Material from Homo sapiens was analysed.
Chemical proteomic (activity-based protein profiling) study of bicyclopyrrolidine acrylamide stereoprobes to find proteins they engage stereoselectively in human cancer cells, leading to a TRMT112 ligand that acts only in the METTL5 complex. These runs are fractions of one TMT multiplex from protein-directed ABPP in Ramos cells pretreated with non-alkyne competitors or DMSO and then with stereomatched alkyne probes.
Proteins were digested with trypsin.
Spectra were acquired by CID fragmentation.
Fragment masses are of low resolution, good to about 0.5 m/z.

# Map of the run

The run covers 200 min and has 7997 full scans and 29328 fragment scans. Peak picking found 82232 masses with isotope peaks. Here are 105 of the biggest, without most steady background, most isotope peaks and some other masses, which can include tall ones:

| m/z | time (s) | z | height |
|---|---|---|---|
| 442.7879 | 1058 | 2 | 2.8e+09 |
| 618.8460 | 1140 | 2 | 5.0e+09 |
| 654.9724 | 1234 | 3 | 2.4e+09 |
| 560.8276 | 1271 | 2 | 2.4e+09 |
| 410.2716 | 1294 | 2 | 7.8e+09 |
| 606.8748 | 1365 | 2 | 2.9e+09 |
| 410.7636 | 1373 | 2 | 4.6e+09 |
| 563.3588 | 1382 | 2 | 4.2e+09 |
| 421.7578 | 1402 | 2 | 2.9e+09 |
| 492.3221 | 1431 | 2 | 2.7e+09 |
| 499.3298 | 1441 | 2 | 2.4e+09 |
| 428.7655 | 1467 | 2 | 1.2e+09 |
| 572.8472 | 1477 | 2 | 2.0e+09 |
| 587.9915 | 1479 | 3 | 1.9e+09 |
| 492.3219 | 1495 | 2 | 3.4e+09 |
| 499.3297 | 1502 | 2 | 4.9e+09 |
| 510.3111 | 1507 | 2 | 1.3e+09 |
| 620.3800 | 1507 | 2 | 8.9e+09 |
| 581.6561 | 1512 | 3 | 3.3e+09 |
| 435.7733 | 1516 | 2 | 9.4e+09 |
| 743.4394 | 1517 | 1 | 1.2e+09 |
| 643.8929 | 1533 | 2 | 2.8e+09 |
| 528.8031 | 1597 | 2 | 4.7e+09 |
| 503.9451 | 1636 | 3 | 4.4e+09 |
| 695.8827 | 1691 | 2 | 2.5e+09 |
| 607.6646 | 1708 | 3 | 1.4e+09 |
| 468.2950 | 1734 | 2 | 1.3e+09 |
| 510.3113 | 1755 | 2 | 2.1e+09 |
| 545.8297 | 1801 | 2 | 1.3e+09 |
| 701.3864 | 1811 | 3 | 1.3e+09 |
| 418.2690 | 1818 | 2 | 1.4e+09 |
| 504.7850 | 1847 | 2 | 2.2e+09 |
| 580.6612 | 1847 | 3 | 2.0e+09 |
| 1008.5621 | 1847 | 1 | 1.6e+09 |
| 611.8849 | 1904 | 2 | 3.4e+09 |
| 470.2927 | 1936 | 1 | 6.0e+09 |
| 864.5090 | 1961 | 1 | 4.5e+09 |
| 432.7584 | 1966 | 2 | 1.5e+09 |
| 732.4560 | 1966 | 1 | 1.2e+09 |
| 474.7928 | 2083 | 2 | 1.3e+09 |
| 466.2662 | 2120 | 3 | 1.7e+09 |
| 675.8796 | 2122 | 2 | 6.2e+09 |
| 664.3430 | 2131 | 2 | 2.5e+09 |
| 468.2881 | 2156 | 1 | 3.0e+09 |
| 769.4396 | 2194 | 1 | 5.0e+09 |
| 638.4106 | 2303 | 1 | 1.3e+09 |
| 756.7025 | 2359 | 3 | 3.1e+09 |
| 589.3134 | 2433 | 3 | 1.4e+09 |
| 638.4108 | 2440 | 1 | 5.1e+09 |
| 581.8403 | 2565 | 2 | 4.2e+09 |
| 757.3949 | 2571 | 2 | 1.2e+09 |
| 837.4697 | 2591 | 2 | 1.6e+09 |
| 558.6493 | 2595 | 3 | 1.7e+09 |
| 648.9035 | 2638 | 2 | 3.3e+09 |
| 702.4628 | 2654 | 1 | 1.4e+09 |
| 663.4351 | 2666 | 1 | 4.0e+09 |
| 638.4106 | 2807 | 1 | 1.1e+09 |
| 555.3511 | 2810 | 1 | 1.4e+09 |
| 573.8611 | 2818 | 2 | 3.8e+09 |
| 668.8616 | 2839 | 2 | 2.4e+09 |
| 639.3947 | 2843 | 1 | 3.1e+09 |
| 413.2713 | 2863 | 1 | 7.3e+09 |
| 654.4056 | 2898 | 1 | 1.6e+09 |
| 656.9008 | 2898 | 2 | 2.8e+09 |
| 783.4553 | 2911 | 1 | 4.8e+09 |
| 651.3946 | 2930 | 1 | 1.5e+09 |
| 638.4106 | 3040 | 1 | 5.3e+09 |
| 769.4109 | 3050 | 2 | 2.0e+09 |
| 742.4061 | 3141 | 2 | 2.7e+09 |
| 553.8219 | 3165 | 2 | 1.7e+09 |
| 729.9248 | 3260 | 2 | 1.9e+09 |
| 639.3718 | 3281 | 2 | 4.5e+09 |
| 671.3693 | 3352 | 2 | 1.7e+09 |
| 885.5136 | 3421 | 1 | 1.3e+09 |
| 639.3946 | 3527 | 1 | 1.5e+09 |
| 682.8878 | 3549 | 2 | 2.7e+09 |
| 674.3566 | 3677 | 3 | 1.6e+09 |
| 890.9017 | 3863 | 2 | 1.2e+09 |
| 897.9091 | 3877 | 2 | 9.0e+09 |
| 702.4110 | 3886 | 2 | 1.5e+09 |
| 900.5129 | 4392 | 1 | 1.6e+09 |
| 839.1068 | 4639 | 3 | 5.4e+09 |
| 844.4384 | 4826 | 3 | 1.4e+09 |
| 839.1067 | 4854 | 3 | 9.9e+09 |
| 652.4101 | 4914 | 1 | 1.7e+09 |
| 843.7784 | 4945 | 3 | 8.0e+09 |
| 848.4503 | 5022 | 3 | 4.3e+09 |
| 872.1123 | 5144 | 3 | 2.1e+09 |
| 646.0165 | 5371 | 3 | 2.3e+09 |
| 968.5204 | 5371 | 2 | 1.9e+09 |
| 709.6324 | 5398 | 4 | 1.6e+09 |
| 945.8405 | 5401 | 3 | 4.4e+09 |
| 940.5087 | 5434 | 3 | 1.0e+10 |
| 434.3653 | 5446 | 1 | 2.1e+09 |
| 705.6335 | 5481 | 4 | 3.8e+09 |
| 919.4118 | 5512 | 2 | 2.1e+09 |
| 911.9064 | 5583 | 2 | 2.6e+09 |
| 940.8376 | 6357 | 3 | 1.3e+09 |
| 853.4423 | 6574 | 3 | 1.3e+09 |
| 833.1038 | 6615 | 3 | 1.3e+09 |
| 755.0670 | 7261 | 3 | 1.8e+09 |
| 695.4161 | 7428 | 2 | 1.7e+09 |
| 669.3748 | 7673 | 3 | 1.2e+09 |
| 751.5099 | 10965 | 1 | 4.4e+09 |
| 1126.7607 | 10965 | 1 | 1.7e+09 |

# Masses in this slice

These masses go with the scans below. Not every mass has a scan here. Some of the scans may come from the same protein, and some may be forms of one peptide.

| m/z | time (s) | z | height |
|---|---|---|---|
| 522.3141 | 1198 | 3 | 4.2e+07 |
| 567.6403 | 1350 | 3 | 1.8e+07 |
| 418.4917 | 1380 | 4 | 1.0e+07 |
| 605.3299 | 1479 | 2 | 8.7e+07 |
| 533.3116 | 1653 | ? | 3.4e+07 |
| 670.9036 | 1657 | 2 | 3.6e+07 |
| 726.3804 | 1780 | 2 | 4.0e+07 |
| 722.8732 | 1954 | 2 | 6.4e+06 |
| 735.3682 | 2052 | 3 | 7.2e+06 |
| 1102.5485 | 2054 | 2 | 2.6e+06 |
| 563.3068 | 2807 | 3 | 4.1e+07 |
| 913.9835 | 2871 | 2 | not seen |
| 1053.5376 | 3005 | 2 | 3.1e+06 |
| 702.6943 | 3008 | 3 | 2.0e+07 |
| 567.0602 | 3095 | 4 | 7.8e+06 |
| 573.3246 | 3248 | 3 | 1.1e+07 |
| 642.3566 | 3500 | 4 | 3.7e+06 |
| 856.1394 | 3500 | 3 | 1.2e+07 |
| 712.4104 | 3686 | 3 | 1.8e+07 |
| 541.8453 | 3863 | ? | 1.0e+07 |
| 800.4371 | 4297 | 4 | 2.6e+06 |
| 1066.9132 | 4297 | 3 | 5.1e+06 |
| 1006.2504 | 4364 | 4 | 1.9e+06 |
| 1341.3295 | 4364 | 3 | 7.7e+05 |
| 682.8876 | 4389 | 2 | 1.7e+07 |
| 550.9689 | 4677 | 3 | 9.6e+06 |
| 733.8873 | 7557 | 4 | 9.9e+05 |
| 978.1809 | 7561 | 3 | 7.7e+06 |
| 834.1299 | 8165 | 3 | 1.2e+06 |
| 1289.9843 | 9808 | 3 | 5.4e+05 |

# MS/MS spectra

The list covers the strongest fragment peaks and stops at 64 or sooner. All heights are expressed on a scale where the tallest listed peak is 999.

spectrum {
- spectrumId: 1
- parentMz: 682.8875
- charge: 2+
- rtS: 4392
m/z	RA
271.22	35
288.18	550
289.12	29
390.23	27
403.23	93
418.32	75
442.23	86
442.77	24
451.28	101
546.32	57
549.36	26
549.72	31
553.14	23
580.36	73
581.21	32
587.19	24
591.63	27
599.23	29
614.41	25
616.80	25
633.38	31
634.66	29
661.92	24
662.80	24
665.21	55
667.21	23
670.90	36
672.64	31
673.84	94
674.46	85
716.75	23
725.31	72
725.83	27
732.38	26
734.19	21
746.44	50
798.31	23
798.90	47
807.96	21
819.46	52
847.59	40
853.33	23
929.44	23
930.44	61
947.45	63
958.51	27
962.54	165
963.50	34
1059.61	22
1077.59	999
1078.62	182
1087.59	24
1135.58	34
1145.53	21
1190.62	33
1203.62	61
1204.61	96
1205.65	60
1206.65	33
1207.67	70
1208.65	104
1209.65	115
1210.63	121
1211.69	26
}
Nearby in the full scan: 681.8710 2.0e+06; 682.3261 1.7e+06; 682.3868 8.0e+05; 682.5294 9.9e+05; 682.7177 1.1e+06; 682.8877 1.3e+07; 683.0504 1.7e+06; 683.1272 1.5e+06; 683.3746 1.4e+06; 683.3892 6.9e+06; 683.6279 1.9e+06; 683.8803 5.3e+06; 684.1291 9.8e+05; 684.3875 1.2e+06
Best match: [TMTpro]-LQSLTDDLR
Assignment confidence: almost certain
Source protein: Leucine-rich repeat-containing protein 40 (LRRC40, Q9H9A6)
Ion assignments: y2-NH3 271.22 | y2 288.18 | a1 390.23 | y3 403.23 | b1 418.32 | b2 546.32 | b3 633.38 | p-H2O++ 673.84 | y6 732.38 | b4 746.44 | y7 819.46 | b5 847.59 | y8-H2O 929.44 | y8-NH3 930.44 | y8 947.45 | b6 962.54 | b6 isotope 963.50 | b7-H2O 1059.61 | b7 1077.59 | b7 isotope 1078.62 | b8 1190.62

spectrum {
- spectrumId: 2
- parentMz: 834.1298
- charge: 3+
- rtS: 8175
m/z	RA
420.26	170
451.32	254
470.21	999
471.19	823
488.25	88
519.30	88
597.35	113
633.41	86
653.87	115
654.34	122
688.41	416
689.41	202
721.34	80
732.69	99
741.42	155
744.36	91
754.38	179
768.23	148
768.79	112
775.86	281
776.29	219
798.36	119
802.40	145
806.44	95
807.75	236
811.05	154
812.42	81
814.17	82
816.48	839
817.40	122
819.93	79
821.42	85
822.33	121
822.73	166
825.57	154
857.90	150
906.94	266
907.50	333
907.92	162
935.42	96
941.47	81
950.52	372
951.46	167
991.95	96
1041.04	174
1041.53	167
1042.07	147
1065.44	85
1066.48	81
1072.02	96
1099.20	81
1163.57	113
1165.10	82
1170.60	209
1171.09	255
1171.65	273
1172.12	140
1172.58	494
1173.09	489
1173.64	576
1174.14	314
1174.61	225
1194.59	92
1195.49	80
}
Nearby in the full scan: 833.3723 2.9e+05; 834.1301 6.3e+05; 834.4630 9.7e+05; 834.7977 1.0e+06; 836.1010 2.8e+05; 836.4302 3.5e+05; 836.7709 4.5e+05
Best match: [TMTpro]-DVIK[TMTpro]EIEDFDSLEALR
Assignment confidence: almost certain
Source protein: Ran GTPase-activating protein 1 (RANGAP1, P46060)
Ion assignments: b1 420.26 | y4 488.25 | b2 519.30 | y6 688.41 | y6 isotope 689.41 | b8++ 776.29 | b10++ 906.94 | y8 or b11++ 950.52 | y14++ 991.95 | y15++ 1041.04 | y9 1065.44 | b15++ 1163.57 | y10 1194.59 | y10 isotope 1195.49

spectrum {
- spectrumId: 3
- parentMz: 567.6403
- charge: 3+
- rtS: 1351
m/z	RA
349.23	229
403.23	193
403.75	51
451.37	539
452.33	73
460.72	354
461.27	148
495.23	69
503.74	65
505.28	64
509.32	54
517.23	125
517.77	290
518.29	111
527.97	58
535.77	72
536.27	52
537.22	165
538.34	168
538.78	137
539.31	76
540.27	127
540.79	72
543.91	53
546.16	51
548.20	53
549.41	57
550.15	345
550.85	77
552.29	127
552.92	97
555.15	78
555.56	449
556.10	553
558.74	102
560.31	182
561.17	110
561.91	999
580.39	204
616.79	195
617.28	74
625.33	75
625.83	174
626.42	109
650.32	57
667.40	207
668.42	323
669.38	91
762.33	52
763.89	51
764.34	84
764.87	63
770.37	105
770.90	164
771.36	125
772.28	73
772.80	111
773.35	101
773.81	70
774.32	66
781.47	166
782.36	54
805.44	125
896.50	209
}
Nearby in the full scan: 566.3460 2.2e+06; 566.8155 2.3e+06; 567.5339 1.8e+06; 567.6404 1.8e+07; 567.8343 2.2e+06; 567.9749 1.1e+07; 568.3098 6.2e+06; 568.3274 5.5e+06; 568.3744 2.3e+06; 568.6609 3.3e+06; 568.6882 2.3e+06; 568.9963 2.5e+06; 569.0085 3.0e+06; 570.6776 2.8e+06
Best match: [TMTpro]-YSLHDNSEK[TMTpro]
Assignment confidence: almost certain
Source protein: Condensin-2 complex subunit G2 (NCAPG2, Q86XI2)
Ion assignments: b4++ 403.23 | y1 451.37 | y1 isotope 452.33 | b5++ 460.72 | y6++ 517.23 | b7-H2O++ 552.29 | y2 580.39 | b8++ 625.83 | y3 667.40 | b3 668.42 | b3 isotope 669.38 | y4 781.47 | y4 isotope 782.36 | b4 805.44 | y5 896.50

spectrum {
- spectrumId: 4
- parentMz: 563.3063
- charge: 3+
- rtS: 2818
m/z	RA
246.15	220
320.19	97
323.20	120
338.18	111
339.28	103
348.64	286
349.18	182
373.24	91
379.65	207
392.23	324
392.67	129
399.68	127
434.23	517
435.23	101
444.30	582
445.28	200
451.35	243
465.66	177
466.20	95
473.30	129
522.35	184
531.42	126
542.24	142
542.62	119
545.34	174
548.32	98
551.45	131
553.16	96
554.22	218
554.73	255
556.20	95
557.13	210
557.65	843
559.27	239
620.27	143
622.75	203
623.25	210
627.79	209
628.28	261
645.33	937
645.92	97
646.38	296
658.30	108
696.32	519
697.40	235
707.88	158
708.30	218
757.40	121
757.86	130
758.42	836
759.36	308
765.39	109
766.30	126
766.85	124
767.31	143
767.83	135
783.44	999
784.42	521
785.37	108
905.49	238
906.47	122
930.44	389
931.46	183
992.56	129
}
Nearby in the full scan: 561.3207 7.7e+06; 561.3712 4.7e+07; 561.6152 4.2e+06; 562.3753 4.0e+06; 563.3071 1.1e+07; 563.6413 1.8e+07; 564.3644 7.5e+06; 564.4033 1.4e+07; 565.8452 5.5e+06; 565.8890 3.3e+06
Best match: [TMTpro]-EPNLFSHDAVVR
Assignment confidence: almost certain
Source protein: Proto-oncogene c-Rel (REL, Q04864)
Ion assignments: y6++ or y9+++ 348.64 | y3 373.24 | y7++ 392.23 | b1 434.23 | b1 isotope 435.23 | y4 444.30 | y4 isotope 445.28 | y8++ 465.66 | y9++ 522.35 | y5-NH3 542.24 | p-H2O+++ 557.65 | y5 559.27 | b8++ 623.25 | y11++ 627.79 | b3 645.33 | b9++ 658.30 | y6 696.32 | y6 isotope 697.40 | b10++ 708.30 | b11++ 757.86 | b4 758.42 | b4 isotope 759.36 | y7 783.44 | y7 isotope 784.42 | b5 905.49 | b5 isotope 906.47 | y8 930.44 | y8 isotope 931.46 | b6 992.56

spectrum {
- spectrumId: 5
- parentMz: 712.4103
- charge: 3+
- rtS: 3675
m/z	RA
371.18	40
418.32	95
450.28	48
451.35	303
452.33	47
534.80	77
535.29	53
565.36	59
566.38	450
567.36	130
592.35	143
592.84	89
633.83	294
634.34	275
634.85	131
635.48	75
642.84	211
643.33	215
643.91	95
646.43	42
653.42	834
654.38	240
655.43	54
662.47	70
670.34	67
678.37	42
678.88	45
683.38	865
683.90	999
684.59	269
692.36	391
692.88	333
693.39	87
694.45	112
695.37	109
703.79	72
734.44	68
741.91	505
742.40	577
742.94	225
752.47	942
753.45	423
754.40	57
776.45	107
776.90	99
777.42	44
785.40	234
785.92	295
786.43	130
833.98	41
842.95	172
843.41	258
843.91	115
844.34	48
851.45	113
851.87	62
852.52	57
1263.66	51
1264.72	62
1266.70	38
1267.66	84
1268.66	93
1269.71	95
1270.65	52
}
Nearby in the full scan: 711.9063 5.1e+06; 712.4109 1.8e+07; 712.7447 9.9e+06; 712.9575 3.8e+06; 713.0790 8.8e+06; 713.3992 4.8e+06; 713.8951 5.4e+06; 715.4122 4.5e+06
Best match: [TMTpro]-ISHVVVEDTVVSDK[TMTpro]
Assignment confidence: almost certain
Source protein: Wings apart-like protein homolog (WAPL, Q7Z5K2)
Ion assignments: b4++ 371.18 | b1 418.32 | y1 451.35 | y1 isotope 452.33 | y2 566.38 | y2 isotope 567.36 | b8++ 592.35 | b9-H2O++ 633.83 | b9++ 643.33 | y3 653.42 | y3 isotope 654.38 | b10-H2O++ 683.38 | b10++ 692.36 | y4-H2O 734.44 | b11++ 742.40 | y4 752.47 | y4 isotope 753.45 | b12-H2O++ 776.45 | b12++ 785.92 | b13-H2O++ 833.98 | b13++ 843.41 | y5 851.45 | b9-H2O 1266.70

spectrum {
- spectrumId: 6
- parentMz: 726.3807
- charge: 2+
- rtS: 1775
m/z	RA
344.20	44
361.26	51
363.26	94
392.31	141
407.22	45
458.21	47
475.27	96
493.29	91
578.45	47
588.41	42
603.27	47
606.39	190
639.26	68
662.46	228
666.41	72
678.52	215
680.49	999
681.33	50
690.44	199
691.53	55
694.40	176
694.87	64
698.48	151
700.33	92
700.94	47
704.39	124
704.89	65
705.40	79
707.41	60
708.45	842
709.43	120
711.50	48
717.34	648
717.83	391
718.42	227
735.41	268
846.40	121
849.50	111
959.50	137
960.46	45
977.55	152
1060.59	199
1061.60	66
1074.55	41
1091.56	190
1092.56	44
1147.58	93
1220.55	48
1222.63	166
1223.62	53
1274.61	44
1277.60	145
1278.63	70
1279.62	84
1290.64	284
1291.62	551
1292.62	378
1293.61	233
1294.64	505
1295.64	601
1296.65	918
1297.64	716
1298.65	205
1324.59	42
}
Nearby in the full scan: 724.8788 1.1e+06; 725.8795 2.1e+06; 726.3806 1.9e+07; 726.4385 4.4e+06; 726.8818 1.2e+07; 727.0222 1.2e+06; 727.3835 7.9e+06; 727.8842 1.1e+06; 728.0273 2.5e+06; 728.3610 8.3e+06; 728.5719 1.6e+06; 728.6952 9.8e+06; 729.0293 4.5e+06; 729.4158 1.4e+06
Best match: [TMTpro]-STLENQNWR
Assignment confidence: almost certain
Source protein: Condensin complex subunit 2 (NCAPH, Q15003)
Ion assignments: y2-NH3 344.20 | y2 361.26 | b1 392.31 | y3-NH3 458.21 | y3 or b2-H2O 475.27 | b2 493.29 | a3 578.45 | b3-H2O 588.41 | y4 603.27 | b3 606.39 | y5-NH3 700.33 | a4 707.41 | y5 717.34 | p-H2O++ 717.83 | b4 735.41 | y6 846.40 | b5 849.50 | y7 959.50 | b6 977.55 | y8 1060.59 | y8 isotope 1061.60 | b7-NH3 1074.55 | b7 1091.56 | b7 isotope 1092.56 | b8 1277.60 | b8 isotope 1278.63

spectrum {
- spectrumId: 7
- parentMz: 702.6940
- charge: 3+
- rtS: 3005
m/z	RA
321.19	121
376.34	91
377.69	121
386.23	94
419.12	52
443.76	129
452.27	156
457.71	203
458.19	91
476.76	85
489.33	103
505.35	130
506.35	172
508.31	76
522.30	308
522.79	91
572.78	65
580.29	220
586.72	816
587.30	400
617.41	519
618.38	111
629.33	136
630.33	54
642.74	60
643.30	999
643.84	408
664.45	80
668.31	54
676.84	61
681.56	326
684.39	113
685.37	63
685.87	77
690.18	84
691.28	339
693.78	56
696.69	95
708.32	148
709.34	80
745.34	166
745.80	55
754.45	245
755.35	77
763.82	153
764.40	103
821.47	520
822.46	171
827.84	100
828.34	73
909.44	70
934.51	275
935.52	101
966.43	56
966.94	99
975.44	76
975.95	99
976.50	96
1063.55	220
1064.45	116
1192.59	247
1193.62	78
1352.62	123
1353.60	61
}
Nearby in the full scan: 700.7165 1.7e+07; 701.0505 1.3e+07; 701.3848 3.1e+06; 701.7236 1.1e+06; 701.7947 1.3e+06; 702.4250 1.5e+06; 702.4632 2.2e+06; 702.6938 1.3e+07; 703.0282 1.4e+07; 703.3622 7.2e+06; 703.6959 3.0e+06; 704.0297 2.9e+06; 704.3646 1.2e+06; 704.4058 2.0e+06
Best match: [TMTpro]-ALQHC[Carbamidomethyl]EELIQQYNR
Assignment confidence: almost certain
Source protein: Wings apart-like protein homolog (WAPL, Q7Z5K2)
Ion assignments: b1 376.34 | b4++ 377.69 | y3 452.27 | b5++ 457.71 | b2 489.33 | b6++ 522.30 | y4 580.29 | b7++ 586.72 | b3 617.41 | b3 isotope 618.38 | b8++ 643.30 | y10++ 676.84 | p-H2O+++ 696.69 | y5 708.32 | y5 isotope 709.34 | y11++ 745.34 | b4 754.45 | b4 isotope 755.35 | b10++ 763.82 | y6 821.47 | y6 isotope 822.46 | b11++ 827.84 | b12++ 909.44 | y7 934.51 | y7 isotope 935.52 | b13++ 966.94 | y8 1063.55 | y8 isotope 1064.45 | y9 1192.59 | y9 isotope 1193.62 | y10 1352.62 | y10 isotope 1353.60

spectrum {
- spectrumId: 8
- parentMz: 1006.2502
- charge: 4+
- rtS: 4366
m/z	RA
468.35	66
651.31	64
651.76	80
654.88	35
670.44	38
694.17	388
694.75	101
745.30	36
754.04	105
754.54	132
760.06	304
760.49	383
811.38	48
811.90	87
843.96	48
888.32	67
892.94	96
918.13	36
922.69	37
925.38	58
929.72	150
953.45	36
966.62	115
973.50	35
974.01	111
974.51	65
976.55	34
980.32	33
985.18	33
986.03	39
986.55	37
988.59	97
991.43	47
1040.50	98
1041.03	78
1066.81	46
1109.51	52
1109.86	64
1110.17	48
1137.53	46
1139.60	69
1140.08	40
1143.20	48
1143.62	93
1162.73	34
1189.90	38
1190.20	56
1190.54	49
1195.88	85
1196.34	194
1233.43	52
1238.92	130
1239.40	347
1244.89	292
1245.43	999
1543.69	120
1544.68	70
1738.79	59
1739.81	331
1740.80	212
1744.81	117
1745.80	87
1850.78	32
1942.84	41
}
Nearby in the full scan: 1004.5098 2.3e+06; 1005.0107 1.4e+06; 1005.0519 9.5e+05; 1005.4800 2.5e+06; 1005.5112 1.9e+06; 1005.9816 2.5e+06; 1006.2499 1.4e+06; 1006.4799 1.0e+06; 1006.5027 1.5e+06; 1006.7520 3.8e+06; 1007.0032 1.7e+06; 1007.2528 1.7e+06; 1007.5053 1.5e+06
Best match: [TMTpro]-VEHPNGTGVLGPHSPPAQPTPGPPDNTLQETGTFPSS
Assignment confidence: highly likely
Source protein: tRNA (uracil-5-)-methyltransferase homolog A (TRMT2A, Q8IZ69)
Ion assignments: b10++ 654.88 | b3 670.44 | b18+++ 694.17 | b20+++ 760.49 | b22+++ 811.90 | b15++ 892.94 | y9 953.45 | b17++ 976.55 | b18++ 1040.50 | b20++ 1139.60 | b31+++ 1143.62 | b33+++ 1196.34 | b34+++ 1245.43 | y17 1744.81 | y17 isotope 1745.80 | y19 1942.84

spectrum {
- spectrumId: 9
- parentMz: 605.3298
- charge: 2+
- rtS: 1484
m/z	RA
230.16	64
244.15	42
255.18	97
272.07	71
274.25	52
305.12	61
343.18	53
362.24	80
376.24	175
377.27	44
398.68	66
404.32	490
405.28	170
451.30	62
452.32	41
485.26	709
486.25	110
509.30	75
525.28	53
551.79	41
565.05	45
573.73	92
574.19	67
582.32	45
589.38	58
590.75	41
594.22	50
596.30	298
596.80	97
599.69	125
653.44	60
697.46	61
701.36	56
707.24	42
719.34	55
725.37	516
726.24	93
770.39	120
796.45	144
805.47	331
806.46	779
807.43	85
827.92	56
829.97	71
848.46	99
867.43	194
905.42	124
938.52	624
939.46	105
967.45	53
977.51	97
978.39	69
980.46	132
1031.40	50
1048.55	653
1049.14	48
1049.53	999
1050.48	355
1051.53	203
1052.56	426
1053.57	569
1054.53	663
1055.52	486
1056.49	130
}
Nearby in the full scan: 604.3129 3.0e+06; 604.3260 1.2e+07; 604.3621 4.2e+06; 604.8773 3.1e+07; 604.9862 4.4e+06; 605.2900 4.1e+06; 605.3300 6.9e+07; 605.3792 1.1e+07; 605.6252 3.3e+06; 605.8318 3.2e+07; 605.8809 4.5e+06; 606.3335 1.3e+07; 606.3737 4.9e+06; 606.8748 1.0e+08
Best match: [TMTpro]-GFSEAAAPR
Assignment confidence: almost certain
Source protein: Condensin-2 complex subunit G2 (NCAPG2, Q86XI2)
Ion assignments: y2-NH3 255.18 | y2 272.07 | y3 343.18 | b1 362.24 | y5 485.26 | y5 isotope 486.25 | b2 509.30 | a4 697.46 | y7 701.36 | b4 725.37 | b4 isotope 726.24 | b5 796.45 | y8 848.46 | b6 867.43 | b7 938.52 | b7 isotope 939.46

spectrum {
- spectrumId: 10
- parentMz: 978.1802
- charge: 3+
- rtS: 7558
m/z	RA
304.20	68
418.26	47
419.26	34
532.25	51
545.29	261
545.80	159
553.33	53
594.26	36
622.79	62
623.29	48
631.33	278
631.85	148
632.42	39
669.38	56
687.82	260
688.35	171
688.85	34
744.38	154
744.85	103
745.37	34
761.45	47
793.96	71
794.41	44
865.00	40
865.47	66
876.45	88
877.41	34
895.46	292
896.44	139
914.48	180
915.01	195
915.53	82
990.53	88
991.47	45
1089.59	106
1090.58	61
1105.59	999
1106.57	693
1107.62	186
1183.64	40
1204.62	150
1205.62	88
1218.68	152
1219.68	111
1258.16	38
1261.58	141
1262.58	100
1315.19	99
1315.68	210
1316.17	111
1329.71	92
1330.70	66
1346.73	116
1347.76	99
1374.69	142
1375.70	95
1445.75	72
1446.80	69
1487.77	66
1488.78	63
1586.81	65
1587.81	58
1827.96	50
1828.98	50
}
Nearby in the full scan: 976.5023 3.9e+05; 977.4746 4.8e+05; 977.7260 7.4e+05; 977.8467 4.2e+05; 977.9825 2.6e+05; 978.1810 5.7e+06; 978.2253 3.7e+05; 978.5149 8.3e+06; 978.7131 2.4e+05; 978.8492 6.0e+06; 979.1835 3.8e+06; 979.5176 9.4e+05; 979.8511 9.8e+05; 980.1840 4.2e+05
Best match: [TMTpro]-LNNDDNVDGLLVQLPLPEHIDER
Assignment confidence: almost certain
Source protein: Bifunctional methylenetetrahydrofolate dehydrogenase/cyclohydrolase, mitochondrial (MTHFD2, P13995)
Ion assignments: y2 304.20 | b1 418.26 | b7++ 545.29 | y9++ 553.33 | b9++ 631.33 | y5 669.38 | b11++ 744.85 | b4 761.45 | b12++ 793.96 | y15++ 865.47 | b5 876.45 | y7 895.46 | y7 isotope 896.44 | b14++ 914.48 | b6 990.53 | b7 1089.59 | b7 isotope 1090.58 | y9 1105.59 | y9 isotope 1106.57 | b8 1204.62 | b8 isotope 1205.62 | y10 1218.68 | y10 isotope 1219.68 | b9 1261.58 | b9 isotope 1262.58 | b21++ 1315.68 | y11-NH3 1329.71 | y11-NH3 isotope 1330.70 | y11 1346.73 | y11 isotope 1347.76 | b10 1374.69 | b10 isotope 1375.70 | y12 1445.75 | y12 isotope 1446.80 | b11 1487.77 | b11 isotope 1488.78 | b12 1586.81 | b12 isotope 1587.81 | b14 1827.96 | b14 isotope 1828.98

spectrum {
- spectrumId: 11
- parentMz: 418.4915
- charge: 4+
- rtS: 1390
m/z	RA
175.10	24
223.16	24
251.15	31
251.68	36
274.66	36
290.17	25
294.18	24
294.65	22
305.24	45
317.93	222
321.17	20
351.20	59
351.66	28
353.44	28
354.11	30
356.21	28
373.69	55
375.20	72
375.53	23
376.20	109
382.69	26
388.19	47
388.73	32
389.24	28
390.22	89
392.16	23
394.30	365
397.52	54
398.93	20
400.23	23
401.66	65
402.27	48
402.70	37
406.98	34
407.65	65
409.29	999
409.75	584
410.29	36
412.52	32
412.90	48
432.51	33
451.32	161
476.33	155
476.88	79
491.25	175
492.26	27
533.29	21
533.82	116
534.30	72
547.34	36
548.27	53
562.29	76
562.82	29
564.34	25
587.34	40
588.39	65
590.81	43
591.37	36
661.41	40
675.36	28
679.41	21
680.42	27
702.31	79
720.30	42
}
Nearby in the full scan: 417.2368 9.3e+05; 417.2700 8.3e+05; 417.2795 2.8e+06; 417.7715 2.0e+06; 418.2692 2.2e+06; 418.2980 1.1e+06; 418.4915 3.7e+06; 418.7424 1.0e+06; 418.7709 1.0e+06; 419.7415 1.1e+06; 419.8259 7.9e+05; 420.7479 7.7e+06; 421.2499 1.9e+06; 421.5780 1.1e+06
Best match: [TMTpro]-ADGGDIHIHK[TMTpro]
Assignment confidence: almost certain
Source protein: Uncharacterized protein KIAA0930 (KIAA0930, Q6ICG6)
Ion assignments: y5+++ 317.93 | b1 376.20 | y8+++ 394.30 | y1 451.32 | y5++ 476.33 | b2 491.25 | b2 isotope 492.26 | y6++ 533.82 | b3 548.27 | y2 588.39 | b5 720.30

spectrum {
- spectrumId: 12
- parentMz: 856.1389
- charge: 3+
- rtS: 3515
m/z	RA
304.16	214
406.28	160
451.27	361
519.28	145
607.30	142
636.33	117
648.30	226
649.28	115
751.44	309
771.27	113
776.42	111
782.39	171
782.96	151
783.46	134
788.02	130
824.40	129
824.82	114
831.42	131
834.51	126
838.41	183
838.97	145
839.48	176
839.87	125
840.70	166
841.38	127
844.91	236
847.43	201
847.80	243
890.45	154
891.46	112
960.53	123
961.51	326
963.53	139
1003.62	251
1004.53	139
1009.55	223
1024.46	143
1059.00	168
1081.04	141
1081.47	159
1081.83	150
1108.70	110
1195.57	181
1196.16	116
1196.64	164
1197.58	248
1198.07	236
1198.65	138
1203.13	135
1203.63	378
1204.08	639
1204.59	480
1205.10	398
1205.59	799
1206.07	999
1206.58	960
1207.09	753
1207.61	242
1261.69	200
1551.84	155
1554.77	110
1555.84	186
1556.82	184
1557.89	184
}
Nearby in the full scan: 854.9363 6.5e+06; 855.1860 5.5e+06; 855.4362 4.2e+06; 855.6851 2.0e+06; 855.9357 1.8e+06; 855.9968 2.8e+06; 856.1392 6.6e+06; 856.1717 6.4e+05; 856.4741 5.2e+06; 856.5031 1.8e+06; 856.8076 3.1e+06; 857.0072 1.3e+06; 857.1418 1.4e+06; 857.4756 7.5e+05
Best match: [TMTpro]-TIEQNINNLNVSEADRK[TMTpro]
Assignment confidence: almost certain
Source protein: Condensin complex subunit 2 (NCAPH, Q15003)
Ion assignments: y2++ 304.16 | b1 406.28 | y1 451.27 | b2 519.28 | y2 or b8-H2O++ 607.30 | b3 648.30 | b3 isotope 649.28 | b4 776.42 | y11++ 782.39 | y12++ 838.97 | b5 890.45 | b5 isotope 891.46 | b6 1003.62 | b6 isotope 1004.53 | y6 1009.55 | y15++ 1024.46 | b16++ 1059.00 | y16++ 1081.47 | y7 1108.70 | y8-NH3 1205.59

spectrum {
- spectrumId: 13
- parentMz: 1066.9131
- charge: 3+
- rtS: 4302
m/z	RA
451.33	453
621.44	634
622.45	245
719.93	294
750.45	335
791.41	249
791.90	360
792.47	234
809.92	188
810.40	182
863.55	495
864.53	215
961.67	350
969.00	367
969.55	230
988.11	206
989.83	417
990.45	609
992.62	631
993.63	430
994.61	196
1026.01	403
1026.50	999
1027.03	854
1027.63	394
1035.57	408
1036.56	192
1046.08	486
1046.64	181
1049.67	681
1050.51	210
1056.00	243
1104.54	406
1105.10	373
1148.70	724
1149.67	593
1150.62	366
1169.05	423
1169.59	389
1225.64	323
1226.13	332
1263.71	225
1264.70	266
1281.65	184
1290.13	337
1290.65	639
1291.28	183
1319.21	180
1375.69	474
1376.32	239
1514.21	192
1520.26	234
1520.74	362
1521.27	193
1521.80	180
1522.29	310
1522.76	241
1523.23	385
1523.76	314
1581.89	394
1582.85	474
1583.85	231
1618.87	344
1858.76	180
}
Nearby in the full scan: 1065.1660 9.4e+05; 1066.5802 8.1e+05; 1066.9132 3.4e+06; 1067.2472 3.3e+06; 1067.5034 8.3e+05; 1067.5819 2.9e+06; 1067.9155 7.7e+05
Best match: [TMTpro]-IK[TMTpro]NENTEGSPQEDGVELEGLK[TMTpro]
Assignment confidence: highly likely
Source protein: DNA topoisomerase 2-alpha (TOP2A, P11388)
Ion assignments: y1 451.33 | y3 621.44 | y3 isotope 622.45 | y4 750.45 | b9++ 791.90 | y12++ 809.92 | y5 863.55 | y5 isotope 864.53 | b12++ 969.00 | y6 992.62 | y6 isotope 993.63 | b13++ 1026.50 | b15++ 1104.54 | y8 1148.70 | y8 isotope 1149.67 | b16++ 1169.05 | y9 1263.71 | b18++ 1290.13 | y11 1520.74 | b9 1581.89 | b9 isotope 1582.85

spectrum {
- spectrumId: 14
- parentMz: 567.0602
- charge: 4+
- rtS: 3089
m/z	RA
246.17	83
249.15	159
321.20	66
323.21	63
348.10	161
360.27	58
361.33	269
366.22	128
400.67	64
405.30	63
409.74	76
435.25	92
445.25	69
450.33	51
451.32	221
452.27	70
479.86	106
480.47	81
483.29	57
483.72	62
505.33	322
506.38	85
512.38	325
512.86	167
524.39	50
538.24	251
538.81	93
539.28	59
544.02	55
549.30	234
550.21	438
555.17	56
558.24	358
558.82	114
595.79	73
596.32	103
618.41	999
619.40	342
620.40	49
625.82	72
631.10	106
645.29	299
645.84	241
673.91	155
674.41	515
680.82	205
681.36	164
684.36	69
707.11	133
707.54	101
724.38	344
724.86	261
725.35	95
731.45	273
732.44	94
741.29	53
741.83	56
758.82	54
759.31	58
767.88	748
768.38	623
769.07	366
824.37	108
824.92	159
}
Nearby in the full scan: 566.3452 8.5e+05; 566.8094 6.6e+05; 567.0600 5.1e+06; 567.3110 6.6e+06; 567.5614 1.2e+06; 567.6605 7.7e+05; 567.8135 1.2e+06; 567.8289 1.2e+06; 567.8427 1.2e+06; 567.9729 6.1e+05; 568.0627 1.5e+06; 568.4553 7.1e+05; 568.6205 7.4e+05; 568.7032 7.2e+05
Best match: [TMTpro]-EALLSSAVDHGSDEVK[TMTpro]
Assignment confidence: almost certain
Source protein: T-complex protein 1 subunit beta (CCT2, P78371)
Ion assignments: y1 451.32 | y1 isotope 452.27 | b2 505.33 | b2 isotope 506.38 | y12+++ 512.38 | b8++ or y7++ 538.24 | y13+++ or y2 550.21 | b3 618.41 | b3 isotope 619.40 | y9++ 645.29 | y10++ 680.82 | y11++ 724.38 | b4 731.45 | b4 isotope 732.44 | y12++ 767.88 | y13++ 824.92

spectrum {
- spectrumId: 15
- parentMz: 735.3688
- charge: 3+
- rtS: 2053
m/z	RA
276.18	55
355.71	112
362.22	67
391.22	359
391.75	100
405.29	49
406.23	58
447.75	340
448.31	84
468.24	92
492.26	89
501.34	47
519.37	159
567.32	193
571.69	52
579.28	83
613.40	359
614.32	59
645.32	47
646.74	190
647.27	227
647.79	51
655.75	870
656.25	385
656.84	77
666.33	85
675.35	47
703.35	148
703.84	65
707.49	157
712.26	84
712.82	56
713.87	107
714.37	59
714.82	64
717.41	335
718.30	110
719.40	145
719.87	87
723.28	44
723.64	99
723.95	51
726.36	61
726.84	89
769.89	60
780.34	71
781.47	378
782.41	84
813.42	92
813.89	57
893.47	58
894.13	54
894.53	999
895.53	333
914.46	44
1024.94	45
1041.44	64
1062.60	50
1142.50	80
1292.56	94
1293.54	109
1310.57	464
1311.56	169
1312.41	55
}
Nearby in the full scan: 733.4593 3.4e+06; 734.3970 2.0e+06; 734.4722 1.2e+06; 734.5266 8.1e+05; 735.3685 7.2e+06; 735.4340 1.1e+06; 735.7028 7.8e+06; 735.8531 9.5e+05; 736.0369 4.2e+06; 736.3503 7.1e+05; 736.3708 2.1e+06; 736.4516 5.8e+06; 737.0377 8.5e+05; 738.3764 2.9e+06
Best match: [TMTpro]-GPPGPALPATM[Oxidation]NNSSSETR
Assignment confidence: almost certain
Source protein: Condensin complex subunit 2 (NCAPH, Q15003)
Ion assignments: y2 276.18 | b5++ 355.71 | b1 362.22 | y3 405.29 | y8++ or b7++ 447.75 | y4 492.26 | y10++ 571.69 | y5 579.28 | b4 613.40 | b4 isotope 614.32 | y12-H2O++ or b11-H2O++ 646.74 | y12++ or b11++ 655.75 | y6 666.33 | y13-H2O++ 703.35 | y13++ 712.26 | b13++ 769.89 | y7 780.34 | b6 781.47 | b6 isotope 782.41 | b14++ 813.42 | b7 or y8 894.53 | y9 1041.44 | b9 1062.60 | y10 1142.50 | y12-H2O 1292.56 | y12-NH3 1293.54 | y12 1310.57 | y12 isotope 1311.56

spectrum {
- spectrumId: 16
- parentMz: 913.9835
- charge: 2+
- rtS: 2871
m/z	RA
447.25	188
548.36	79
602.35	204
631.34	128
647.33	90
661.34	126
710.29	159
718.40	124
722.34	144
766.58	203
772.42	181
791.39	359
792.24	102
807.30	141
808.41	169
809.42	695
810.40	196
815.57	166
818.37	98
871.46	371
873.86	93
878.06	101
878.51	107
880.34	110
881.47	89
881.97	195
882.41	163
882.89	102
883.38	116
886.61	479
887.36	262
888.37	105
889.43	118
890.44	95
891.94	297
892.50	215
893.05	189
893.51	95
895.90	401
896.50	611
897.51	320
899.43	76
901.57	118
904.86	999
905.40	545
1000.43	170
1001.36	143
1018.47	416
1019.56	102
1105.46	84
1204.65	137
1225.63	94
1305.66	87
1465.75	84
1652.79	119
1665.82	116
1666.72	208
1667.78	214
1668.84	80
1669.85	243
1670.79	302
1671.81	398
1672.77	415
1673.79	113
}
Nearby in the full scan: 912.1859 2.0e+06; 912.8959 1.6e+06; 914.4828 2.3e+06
Best match: [TMTpro]-GC[Carbamidomethyl]TSVVTSESNIIR
Assignment confidence: almost certain
Source protein: Zinc finger protein 292 (ZNF292, O60281)
Ion assignments: y5 602.35 | b4 710.29 | b5-H2O 791.39 | b5-H2O isotope 792.24 | b5 809.42 | b5 isotope 810.40 | y7 818.37 | a6 880.34 | p-H2O++ 904.86 | y9 1018.47 | y9 isotope 1019.56 | y11 1204.65 | b9 1225.63 | y12 1305.66 | y13 1465.75 | b13 1652.79

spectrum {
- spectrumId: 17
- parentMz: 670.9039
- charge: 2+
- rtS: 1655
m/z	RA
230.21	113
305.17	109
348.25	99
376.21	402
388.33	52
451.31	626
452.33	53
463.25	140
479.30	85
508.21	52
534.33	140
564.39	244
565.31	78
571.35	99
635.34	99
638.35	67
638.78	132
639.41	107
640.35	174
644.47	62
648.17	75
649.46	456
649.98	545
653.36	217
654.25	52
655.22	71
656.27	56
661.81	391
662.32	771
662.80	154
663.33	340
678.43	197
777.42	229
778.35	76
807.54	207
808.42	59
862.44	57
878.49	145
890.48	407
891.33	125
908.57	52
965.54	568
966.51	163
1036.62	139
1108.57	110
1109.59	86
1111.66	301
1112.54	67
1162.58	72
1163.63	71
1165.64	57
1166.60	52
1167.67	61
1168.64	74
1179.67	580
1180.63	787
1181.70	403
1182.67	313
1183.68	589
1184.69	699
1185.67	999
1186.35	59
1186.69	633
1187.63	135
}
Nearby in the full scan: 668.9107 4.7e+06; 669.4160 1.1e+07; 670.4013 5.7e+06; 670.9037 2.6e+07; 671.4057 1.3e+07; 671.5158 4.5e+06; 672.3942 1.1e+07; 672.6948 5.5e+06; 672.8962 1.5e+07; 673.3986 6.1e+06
Best match: [TMTpro]-SAAENLK[TMTpro]
Assignment confidence: highly likely
Next best: [TMTpro]-ASAENLK[TMTpro], less likely
These differ by one swap of neighbours.
Source protein: Probable inactive peptidyl-prolyl cis-trans isomerase-like 6 (PPIL6, Q8IXY8)
Ion assignments (top candidate): y1 451.31 | y1 isotope 452.33 | b2 463.25 | b3 534.33 | y2 564.39 | y2 isotope 565.31 | a4 635.34 | p-H2O++ 662.32 | y3 678.43 | b5 777.42 | b5 isotope 778.35 | y4 807.54 | y4 isotope 808.42 | a6 862.44 | y5 878.49 | b6 890.48 | b6 isotope 891.33

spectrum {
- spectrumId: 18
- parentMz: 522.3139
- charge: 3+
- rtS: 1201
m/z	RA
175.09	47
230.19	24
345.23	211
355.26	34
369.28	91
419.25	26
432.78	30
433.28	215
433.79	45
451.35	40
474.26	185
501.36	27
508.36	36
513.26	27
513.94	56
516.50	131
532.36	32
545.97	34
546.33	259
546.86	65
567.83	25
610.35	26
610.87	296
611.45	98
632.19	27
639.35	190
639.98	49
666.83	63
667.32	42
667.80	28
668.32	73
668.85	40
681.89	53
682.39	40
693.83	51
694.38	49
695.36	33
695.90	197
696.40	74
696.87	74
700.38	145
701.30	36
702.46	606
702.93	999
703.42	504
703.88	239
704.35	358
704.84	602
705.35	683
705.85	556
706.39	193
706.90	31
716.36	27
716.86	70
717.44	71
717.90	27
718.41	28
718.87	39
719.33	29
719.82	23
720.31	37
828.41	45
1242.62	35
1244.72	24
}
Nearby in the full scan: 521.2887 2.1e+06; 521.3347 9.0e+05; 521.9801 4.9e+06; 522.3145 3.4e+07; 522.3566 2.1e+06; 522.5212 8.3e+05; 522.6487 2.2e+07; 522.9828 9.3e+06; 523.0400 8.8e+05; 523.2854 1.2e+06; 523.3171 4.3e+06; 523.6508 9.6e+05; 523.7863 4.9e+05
Best match: [TMTpro]-K[TMTpro]QPEEGLR
Assignment confidence: highly likely
Source protein: Condensin-2 complex subunit G2 (NCAPG2, Q86XI2)
Ion assignments: y1 175.09 | y3 345.23 | b1++ 369.28 | b2++ 433.28 | y4 474.26 | p-H2O+++ 516.50 | b4++ 546.33 | b5++ 610.87 | b6++ 639.35 | y6-H2O 682.39 | b7++ 695.90 | y6 700.38 | y6 isotope 701.30 | y7 828.41

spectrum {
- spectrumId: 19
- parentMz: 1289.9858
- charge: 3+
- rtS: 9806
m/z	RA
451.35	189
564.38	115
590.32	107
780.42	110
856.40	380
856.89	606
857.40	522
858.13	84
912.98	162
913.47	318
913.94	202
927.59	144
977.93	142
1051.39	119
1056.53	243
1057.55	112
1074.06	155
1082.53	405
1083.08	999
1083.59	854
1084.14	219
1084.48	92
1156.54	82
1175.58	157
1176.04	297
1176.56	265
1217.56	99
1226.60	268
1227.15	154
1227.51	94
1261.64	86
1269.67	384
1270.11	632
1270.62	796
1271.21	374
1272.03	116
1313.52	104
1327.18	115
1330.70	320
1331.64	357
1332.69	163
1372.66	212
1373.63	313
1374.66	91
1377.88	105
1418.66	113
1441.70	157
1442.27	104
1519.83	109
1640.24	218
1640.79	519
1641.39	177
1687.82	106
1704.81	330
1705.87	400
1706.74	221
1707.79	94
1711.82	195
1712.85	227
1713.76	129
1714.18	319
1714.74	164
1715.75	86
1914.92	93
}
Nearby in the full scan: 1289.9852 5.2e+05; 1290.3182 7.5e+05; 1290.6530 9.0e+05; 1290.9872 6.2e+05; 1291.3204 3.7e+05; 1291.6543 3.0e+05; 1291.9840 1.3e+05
Best match: SELLFPSDVQTLSTGEPLELPELGC[Carbamidomethyl]VEM[Oxidation]TDLK[TMTpro]
Assignment confidence: almost certain
Source protein: Condensin complex subunit 2 (NCAPH, Q15003)
Ion assignments: y1 451.35 | y2 564.38 | b5 590.32 | y4 780.42 | y12++ 856.89 | y13++ 912.98 | y5 927.59 | y6 1056.53 | y6 isotope 1057.55 | y16++ 1082.53 | y18++ 1176.04 | b11 1217.56 | y19++ 1226.60 | y20++ 1270.11 | b12 1330.70 | y9 1372.66 | y27++ 1640.24 | b16 1704.81 | b16 isotope 1705.87 | y12 1711.82 | b18 1914.92

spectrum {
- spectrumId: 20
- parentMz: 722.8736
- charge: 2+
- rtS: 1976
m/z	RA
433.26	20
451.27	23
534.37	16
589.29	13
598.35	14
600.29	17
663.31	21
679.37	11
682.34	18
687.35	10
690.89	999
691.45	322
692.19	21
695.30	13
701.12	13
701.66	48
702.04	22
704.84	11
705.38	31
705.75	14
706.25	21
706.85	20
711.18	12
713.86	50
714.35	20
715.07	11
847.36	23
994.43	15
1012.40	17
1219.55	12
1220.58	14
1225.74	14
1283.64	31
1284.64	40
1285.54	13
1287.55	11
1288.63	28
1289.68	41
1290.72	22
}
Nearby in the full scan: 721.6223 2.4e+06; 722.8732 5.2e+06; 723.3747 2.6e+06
Best match: [TMTpro]-QGVEEM[Oxidation]LYR
Assignment confidence: highly likely
Source protein: Condensin-2 complex subunit G2 (NCAPG2, Q86XI2)
Ion assignments: y3 451.27 | p-H2O++ 713.86 | b5 847.36

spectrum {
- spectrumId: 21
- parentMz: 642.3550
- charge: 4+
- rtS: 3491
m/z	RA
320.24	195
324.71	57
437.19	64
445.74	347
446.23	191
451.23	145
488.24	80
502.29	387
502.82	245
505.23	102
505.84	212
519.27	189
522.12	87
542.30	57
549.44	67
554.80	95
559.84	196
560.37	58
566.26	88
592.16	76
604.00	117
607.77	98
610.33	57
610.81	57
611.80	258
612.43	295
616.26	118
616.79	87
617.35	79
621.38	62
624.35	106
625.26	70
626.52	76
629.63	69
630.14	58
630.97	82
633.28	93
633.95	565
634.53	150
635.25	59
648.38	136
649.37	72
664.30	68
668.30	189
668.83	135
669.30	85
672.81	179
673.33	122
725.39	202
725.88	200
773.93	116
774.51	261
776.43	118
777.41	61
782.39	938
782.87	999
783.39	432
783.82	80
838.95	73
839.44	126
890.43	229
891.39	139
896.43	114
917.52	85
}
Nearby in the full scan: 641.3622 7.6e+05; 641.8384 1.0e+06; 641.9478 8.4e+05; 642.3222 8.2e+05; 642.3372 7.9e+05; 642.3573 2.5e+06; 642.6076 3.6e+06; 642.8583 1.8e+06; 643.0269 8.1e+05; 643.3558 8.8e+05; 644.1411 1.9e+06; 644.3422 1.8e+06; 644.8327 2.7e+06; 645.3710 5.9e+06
The same neutral mass as scan 12, in a different charge state and at about the same time. Shared peaks include scan 12's b2, b3, b4, b5, y1, y11++ and y12++.
Best match: [TMTpro]-TIEQNINNLNVSEADRK[TMTpro]
Assignment confidence: almost certain
Source protein: Condensin complex subunit 2 (NCAPH, Q15003)
Ion assignments: b5++ or y9+++ 445.74 | y1 451.23 | b2 519.27 | y11+++ 522.12 | y8++ 611.80 | b8++ 616.26 | b3 648.38 | b3 isotope 649.37 | y9++ 668.30 | b9++ 672.81 | y10++ 725.39 | b4 776.43 | b4 isotope 777.41 | y11++ 782.87 | y12++ 838.95 | b5 890.43 | b5 isotope 891.39

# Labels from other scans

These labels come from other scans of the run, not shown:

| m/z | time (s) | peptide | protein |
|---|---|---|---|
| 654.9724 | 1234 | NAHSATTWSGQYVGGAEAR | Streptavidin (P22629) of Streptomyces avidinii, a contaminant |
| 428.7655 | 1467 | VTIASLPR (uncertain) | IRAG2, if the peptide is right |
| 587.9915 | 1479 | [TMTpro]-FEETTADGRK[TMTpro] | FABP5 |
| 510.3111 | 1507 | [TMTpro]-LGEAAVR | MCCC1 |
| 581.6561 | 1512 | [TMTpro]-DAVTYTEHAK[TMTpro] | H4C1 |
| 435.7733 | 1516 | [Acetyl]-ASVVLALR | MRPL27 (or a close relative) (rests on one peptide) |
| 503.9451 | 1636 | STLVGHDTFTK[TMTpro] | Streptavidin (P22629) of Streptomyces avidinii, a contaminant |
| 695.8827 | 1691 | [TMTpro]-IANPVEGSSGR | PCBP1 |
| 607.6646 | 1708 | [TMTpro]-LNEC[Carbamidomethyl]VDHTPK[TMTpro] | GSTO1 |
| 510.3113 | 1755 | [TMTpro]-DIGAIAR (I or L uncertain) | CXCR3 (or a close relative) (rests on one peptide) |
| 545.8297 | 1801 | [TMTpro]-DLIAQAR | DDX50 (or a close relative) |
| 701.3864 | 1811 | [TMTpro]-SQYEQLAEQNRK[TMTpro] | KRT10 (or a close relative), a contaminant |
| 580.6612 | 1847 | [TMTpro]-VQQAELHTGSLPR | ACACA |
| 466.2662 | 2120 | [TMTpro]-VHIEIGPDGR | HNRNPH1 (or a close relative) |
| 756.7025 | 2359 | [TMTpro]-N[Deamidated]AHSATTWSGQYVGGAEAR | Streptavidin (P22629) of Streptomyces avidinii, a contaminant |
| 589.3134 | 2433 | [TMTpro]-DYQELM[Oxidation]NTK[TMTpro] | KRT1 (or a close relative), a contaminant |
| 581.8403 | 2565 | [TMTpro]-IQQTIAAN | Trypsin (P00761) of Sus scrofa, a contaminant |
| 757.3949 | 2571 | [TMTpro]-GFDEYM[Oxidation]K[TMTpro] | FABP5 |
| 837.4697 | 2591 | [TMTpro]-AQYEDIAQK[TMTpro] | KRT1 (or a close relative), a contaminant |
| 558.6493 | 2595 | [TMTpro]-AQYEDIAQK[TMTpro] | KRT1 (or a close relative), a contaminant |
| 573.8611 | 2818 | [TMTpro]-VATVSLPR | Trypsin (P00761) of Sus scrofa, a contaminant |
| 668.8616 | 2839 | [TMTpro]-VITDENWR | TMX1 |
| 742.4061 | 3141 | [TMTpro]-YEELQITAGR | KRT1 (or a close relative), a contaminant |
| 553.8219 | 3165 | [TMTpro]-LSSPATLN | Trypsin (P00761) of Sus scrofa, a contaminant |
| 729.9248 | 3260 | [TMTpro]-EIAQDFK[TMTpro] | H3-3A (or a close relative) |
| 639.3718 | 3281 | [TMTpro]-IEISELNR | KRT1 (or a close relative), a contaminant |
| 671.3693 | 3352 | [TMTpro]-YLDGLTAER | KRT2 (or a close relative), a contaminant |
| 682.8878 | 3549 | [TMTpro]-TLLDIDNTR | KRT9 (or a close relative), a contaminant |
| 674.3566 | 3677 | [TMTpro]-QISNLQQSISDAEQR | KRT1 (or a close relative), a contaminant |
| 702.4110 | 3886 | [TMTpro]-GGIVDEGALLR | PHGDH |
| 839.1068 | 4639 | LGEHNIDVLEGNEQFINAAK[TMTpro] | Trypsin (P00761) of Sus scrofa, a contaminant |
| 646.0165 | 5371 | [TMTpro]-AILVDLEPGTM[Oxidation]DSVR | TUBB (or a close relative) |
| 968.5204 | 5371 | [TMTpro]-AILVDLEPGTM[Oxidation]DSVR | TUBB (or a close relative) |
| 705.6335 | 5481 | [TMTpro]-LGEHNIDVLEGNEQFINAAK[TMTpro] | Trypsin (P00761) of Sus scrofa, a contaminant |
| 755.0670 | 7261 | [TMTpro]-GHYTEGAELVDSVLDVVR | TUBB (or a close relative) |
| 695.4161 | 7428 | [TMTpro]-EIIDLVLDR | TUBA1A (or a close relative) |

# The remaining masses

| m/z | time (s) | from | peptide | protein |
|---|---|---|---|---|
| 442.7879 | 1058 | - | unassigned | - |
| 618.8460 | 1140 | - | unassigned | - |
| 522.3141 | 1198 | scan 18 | [TMTpro]-K[TMTpro]QPEEGLR | NCAPG2 |
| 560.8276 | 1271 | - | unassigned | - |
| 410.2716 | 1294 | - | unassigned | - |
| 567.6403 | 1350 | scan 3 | [TMTpro]-YSLHDNSEK[TMTpro] | NCAPG2 |
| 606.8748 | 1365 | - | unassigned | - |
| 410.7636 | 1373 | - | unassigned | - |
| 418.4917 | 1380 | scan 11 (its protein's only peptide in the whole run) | [TMTpro]-ADGGDIHIHK[TMTpro] | KIAA0930 (rests on one peptide) |
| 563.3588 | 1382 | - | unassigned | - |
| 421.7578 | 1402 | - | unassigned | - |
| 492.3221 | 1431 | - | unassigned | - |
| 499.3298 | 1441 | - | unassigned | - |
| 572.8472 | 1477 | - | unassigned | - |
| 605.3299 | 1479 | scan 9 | [TMTpro]-GFSEAAAPR | NCAPG2 |
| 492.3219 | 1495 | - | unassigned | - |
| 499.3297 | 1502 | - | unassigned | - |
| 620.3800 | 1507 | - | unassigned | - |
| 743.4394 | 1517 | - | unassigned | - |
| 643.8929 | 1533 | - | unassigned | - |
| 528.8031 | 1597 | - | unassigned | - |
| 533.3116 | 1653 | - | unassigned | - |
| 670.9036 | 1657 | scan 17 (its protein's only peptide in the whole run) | [TMTpro]-SAAENLK[TMTpro] | PPIL6 (rests on one peptide) |
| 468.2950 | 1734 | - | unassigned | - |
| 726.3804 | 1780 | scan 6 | [TMTpro]-STLENQNWR | NCAPH |
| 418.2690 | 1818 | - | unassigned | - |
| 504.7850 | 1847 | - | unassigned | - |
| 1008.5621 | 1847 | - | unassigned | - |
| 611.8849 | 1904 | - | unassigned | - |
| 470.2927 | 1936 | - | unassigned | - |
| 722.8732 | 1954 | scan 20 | [TMTpro]-QGVEEM[Oxidation]LYR | NCAPG2 |
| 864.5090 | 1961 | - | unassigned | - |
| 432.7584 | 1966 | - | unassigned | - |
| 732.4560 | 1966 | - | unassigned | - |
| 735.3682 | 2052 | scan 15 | [TMTpro]-GPPGPALPATM[Oxidation]NNSSSETR | NCAPH |
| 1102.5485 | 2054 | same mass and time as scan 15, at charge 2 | [TMTpro]-GPPGPALPATM[Oxidation]NNSSSETR | NCAPH |
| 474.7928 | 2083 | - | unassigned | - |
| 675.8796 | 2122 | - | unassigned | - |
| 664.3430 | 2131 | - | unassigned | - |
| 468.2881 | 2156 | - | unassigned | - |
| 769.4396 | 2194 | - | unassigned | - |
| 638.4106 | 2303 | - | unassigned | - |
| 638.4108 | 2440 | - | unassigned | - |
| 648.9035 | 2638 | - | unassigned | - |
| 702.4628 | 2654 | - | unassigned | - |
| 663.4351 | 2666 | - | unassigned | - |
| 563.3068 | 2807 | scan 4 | [TMTpro]-EPNLFSHDAVVR | REL |
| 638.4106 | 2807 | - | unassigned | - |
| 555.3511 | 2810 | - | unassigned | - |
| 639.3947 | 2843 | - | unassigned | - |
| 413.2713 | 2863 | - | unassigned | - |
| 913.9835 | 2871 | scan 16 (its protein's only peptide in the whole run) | [TMTpro]-GC[Carbamidomethyl]TSVVTSESNIIR | ZNF292 (rests on one peptide) |
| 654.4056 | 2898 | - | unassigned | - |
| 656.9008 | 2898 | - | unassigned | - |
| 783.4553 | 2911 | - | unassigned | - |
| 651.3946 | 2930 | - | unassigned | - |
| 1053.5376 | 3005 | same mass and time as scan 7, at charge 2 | [TMTpro]-ALQHC[Carbamidomethyl]EELIQQYNR | WAPL |
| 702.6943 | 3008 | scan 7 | [TMTpro]-ALQHC[Carbamidomethyl]EELIQQYNR | WAPL |
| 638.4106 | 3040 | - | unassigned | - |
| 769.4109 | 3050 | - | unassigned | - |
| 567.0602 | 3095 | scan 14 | [TMTpro]-EALLSSAVDHGSDEVK[TMTpro] | CCT2 |
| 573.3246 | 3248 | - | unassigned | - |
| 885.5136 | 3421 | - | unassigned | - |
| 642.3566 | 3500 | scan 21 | [TMTpro]-TIEQNINNLNVSEADRK[TMTpro] | NCAPH |
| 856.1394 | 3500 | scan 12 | [TMTpro]-TIEQNINNLNVSEADRK[TMTpro] | NCAPH |
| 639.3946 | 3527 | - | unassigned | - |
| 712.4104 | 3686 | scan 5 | [TMTpro]-ISHVVVEDTVVSDK[TMTpro] | WAPL |
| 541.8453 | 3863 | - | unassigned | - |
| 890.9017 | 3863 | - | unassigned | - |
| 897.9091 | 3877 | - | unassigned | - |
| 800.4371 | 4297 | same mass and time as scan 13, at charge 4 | [TMTpro]-IK[TMTpro]NENTEGSPQEDGVELEGLK[TMTpro] | TOP2A |
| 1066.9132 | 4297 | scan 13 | [TMTpro]-IK[TMTpro]NENTEGSPQEDGVELEGLK[TMTpro] | TOP2A |
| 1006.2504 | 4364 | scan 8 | [TMTpro]-VEHPNGTGVLGPHSPPAQPTPGPPDNTLQETGTFPSS | TRMT2A |
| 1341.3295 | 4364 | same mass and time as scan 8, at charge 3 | [TMTpro]-VEHPNGTGVLGPHSPPAQPTPGPPDNTLQETGTFPSS | TRMT2A |
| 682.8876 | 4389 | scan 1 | [TMTpro]-LQSLTDDLR | LRRC40 |
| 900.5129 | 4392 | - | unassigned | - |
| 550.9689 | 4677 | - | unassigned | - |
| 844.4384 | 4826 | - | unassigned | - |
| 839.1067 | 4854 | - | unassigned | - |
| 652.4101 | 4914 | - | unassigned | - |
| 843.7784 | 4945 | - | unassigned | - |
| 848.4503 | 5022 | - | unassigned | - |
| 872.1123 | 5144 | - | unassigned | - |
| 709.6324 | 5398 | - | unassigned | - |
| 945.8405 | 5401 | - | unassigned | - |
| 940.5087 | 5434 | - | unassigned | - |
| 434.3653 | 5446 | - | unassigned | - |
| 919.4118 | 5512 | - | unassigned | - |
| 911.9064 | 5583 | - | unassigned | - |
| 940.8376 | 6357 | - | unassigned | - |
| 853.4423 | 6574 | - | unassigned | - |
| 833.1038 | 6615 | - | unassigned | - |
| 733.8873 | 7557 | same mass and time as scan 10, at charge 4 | [TMTpro]-LNNDDNVDGLLVQLPLPEHIDER | MTHFD2 |
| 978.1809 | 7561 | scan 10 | [TMTpro]-LNNDDNVDGLLVQLPLPEHIDER | MTHFD2 |
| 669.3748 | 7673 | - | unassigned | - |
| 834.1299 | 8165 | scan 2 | [TMTpro]-DVIK[TMTpro]EIEDFDSLEALR | RANGAP1 |
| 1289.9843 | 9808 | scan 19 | SELLFPSDVQTLSTGEPLELPELGC[Carbamidomethyl]VEM[Oxidation]TDLK[TMTpro] | NCAPH |
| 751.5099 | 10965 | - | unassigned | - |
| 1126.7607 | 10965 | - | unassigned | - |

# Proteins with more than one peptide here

- Scans 3, 9, 18 and 20: 4 peptides of Condensin-2 complex subunit G2 (NCAPG2, Q86XI2). These scans cover residues 321-329, 466-474, 812-820 and 971-978 of its 1143 residues.
- Scans 5 and 7: 2 peptides of Wings apart-like protein homolog (WAPL, Q7Z5K2). These scans cover residues 119-132 and 887-900 of its 1190 residues.
- Scans 6, 12, 15, 19 and 21: 4 peptides of Condensin complex subunit 2 (NCAPH, Q15003). These scans cover residues 2-20, 222-238, 272-303 and 496-504 of its 741 residues.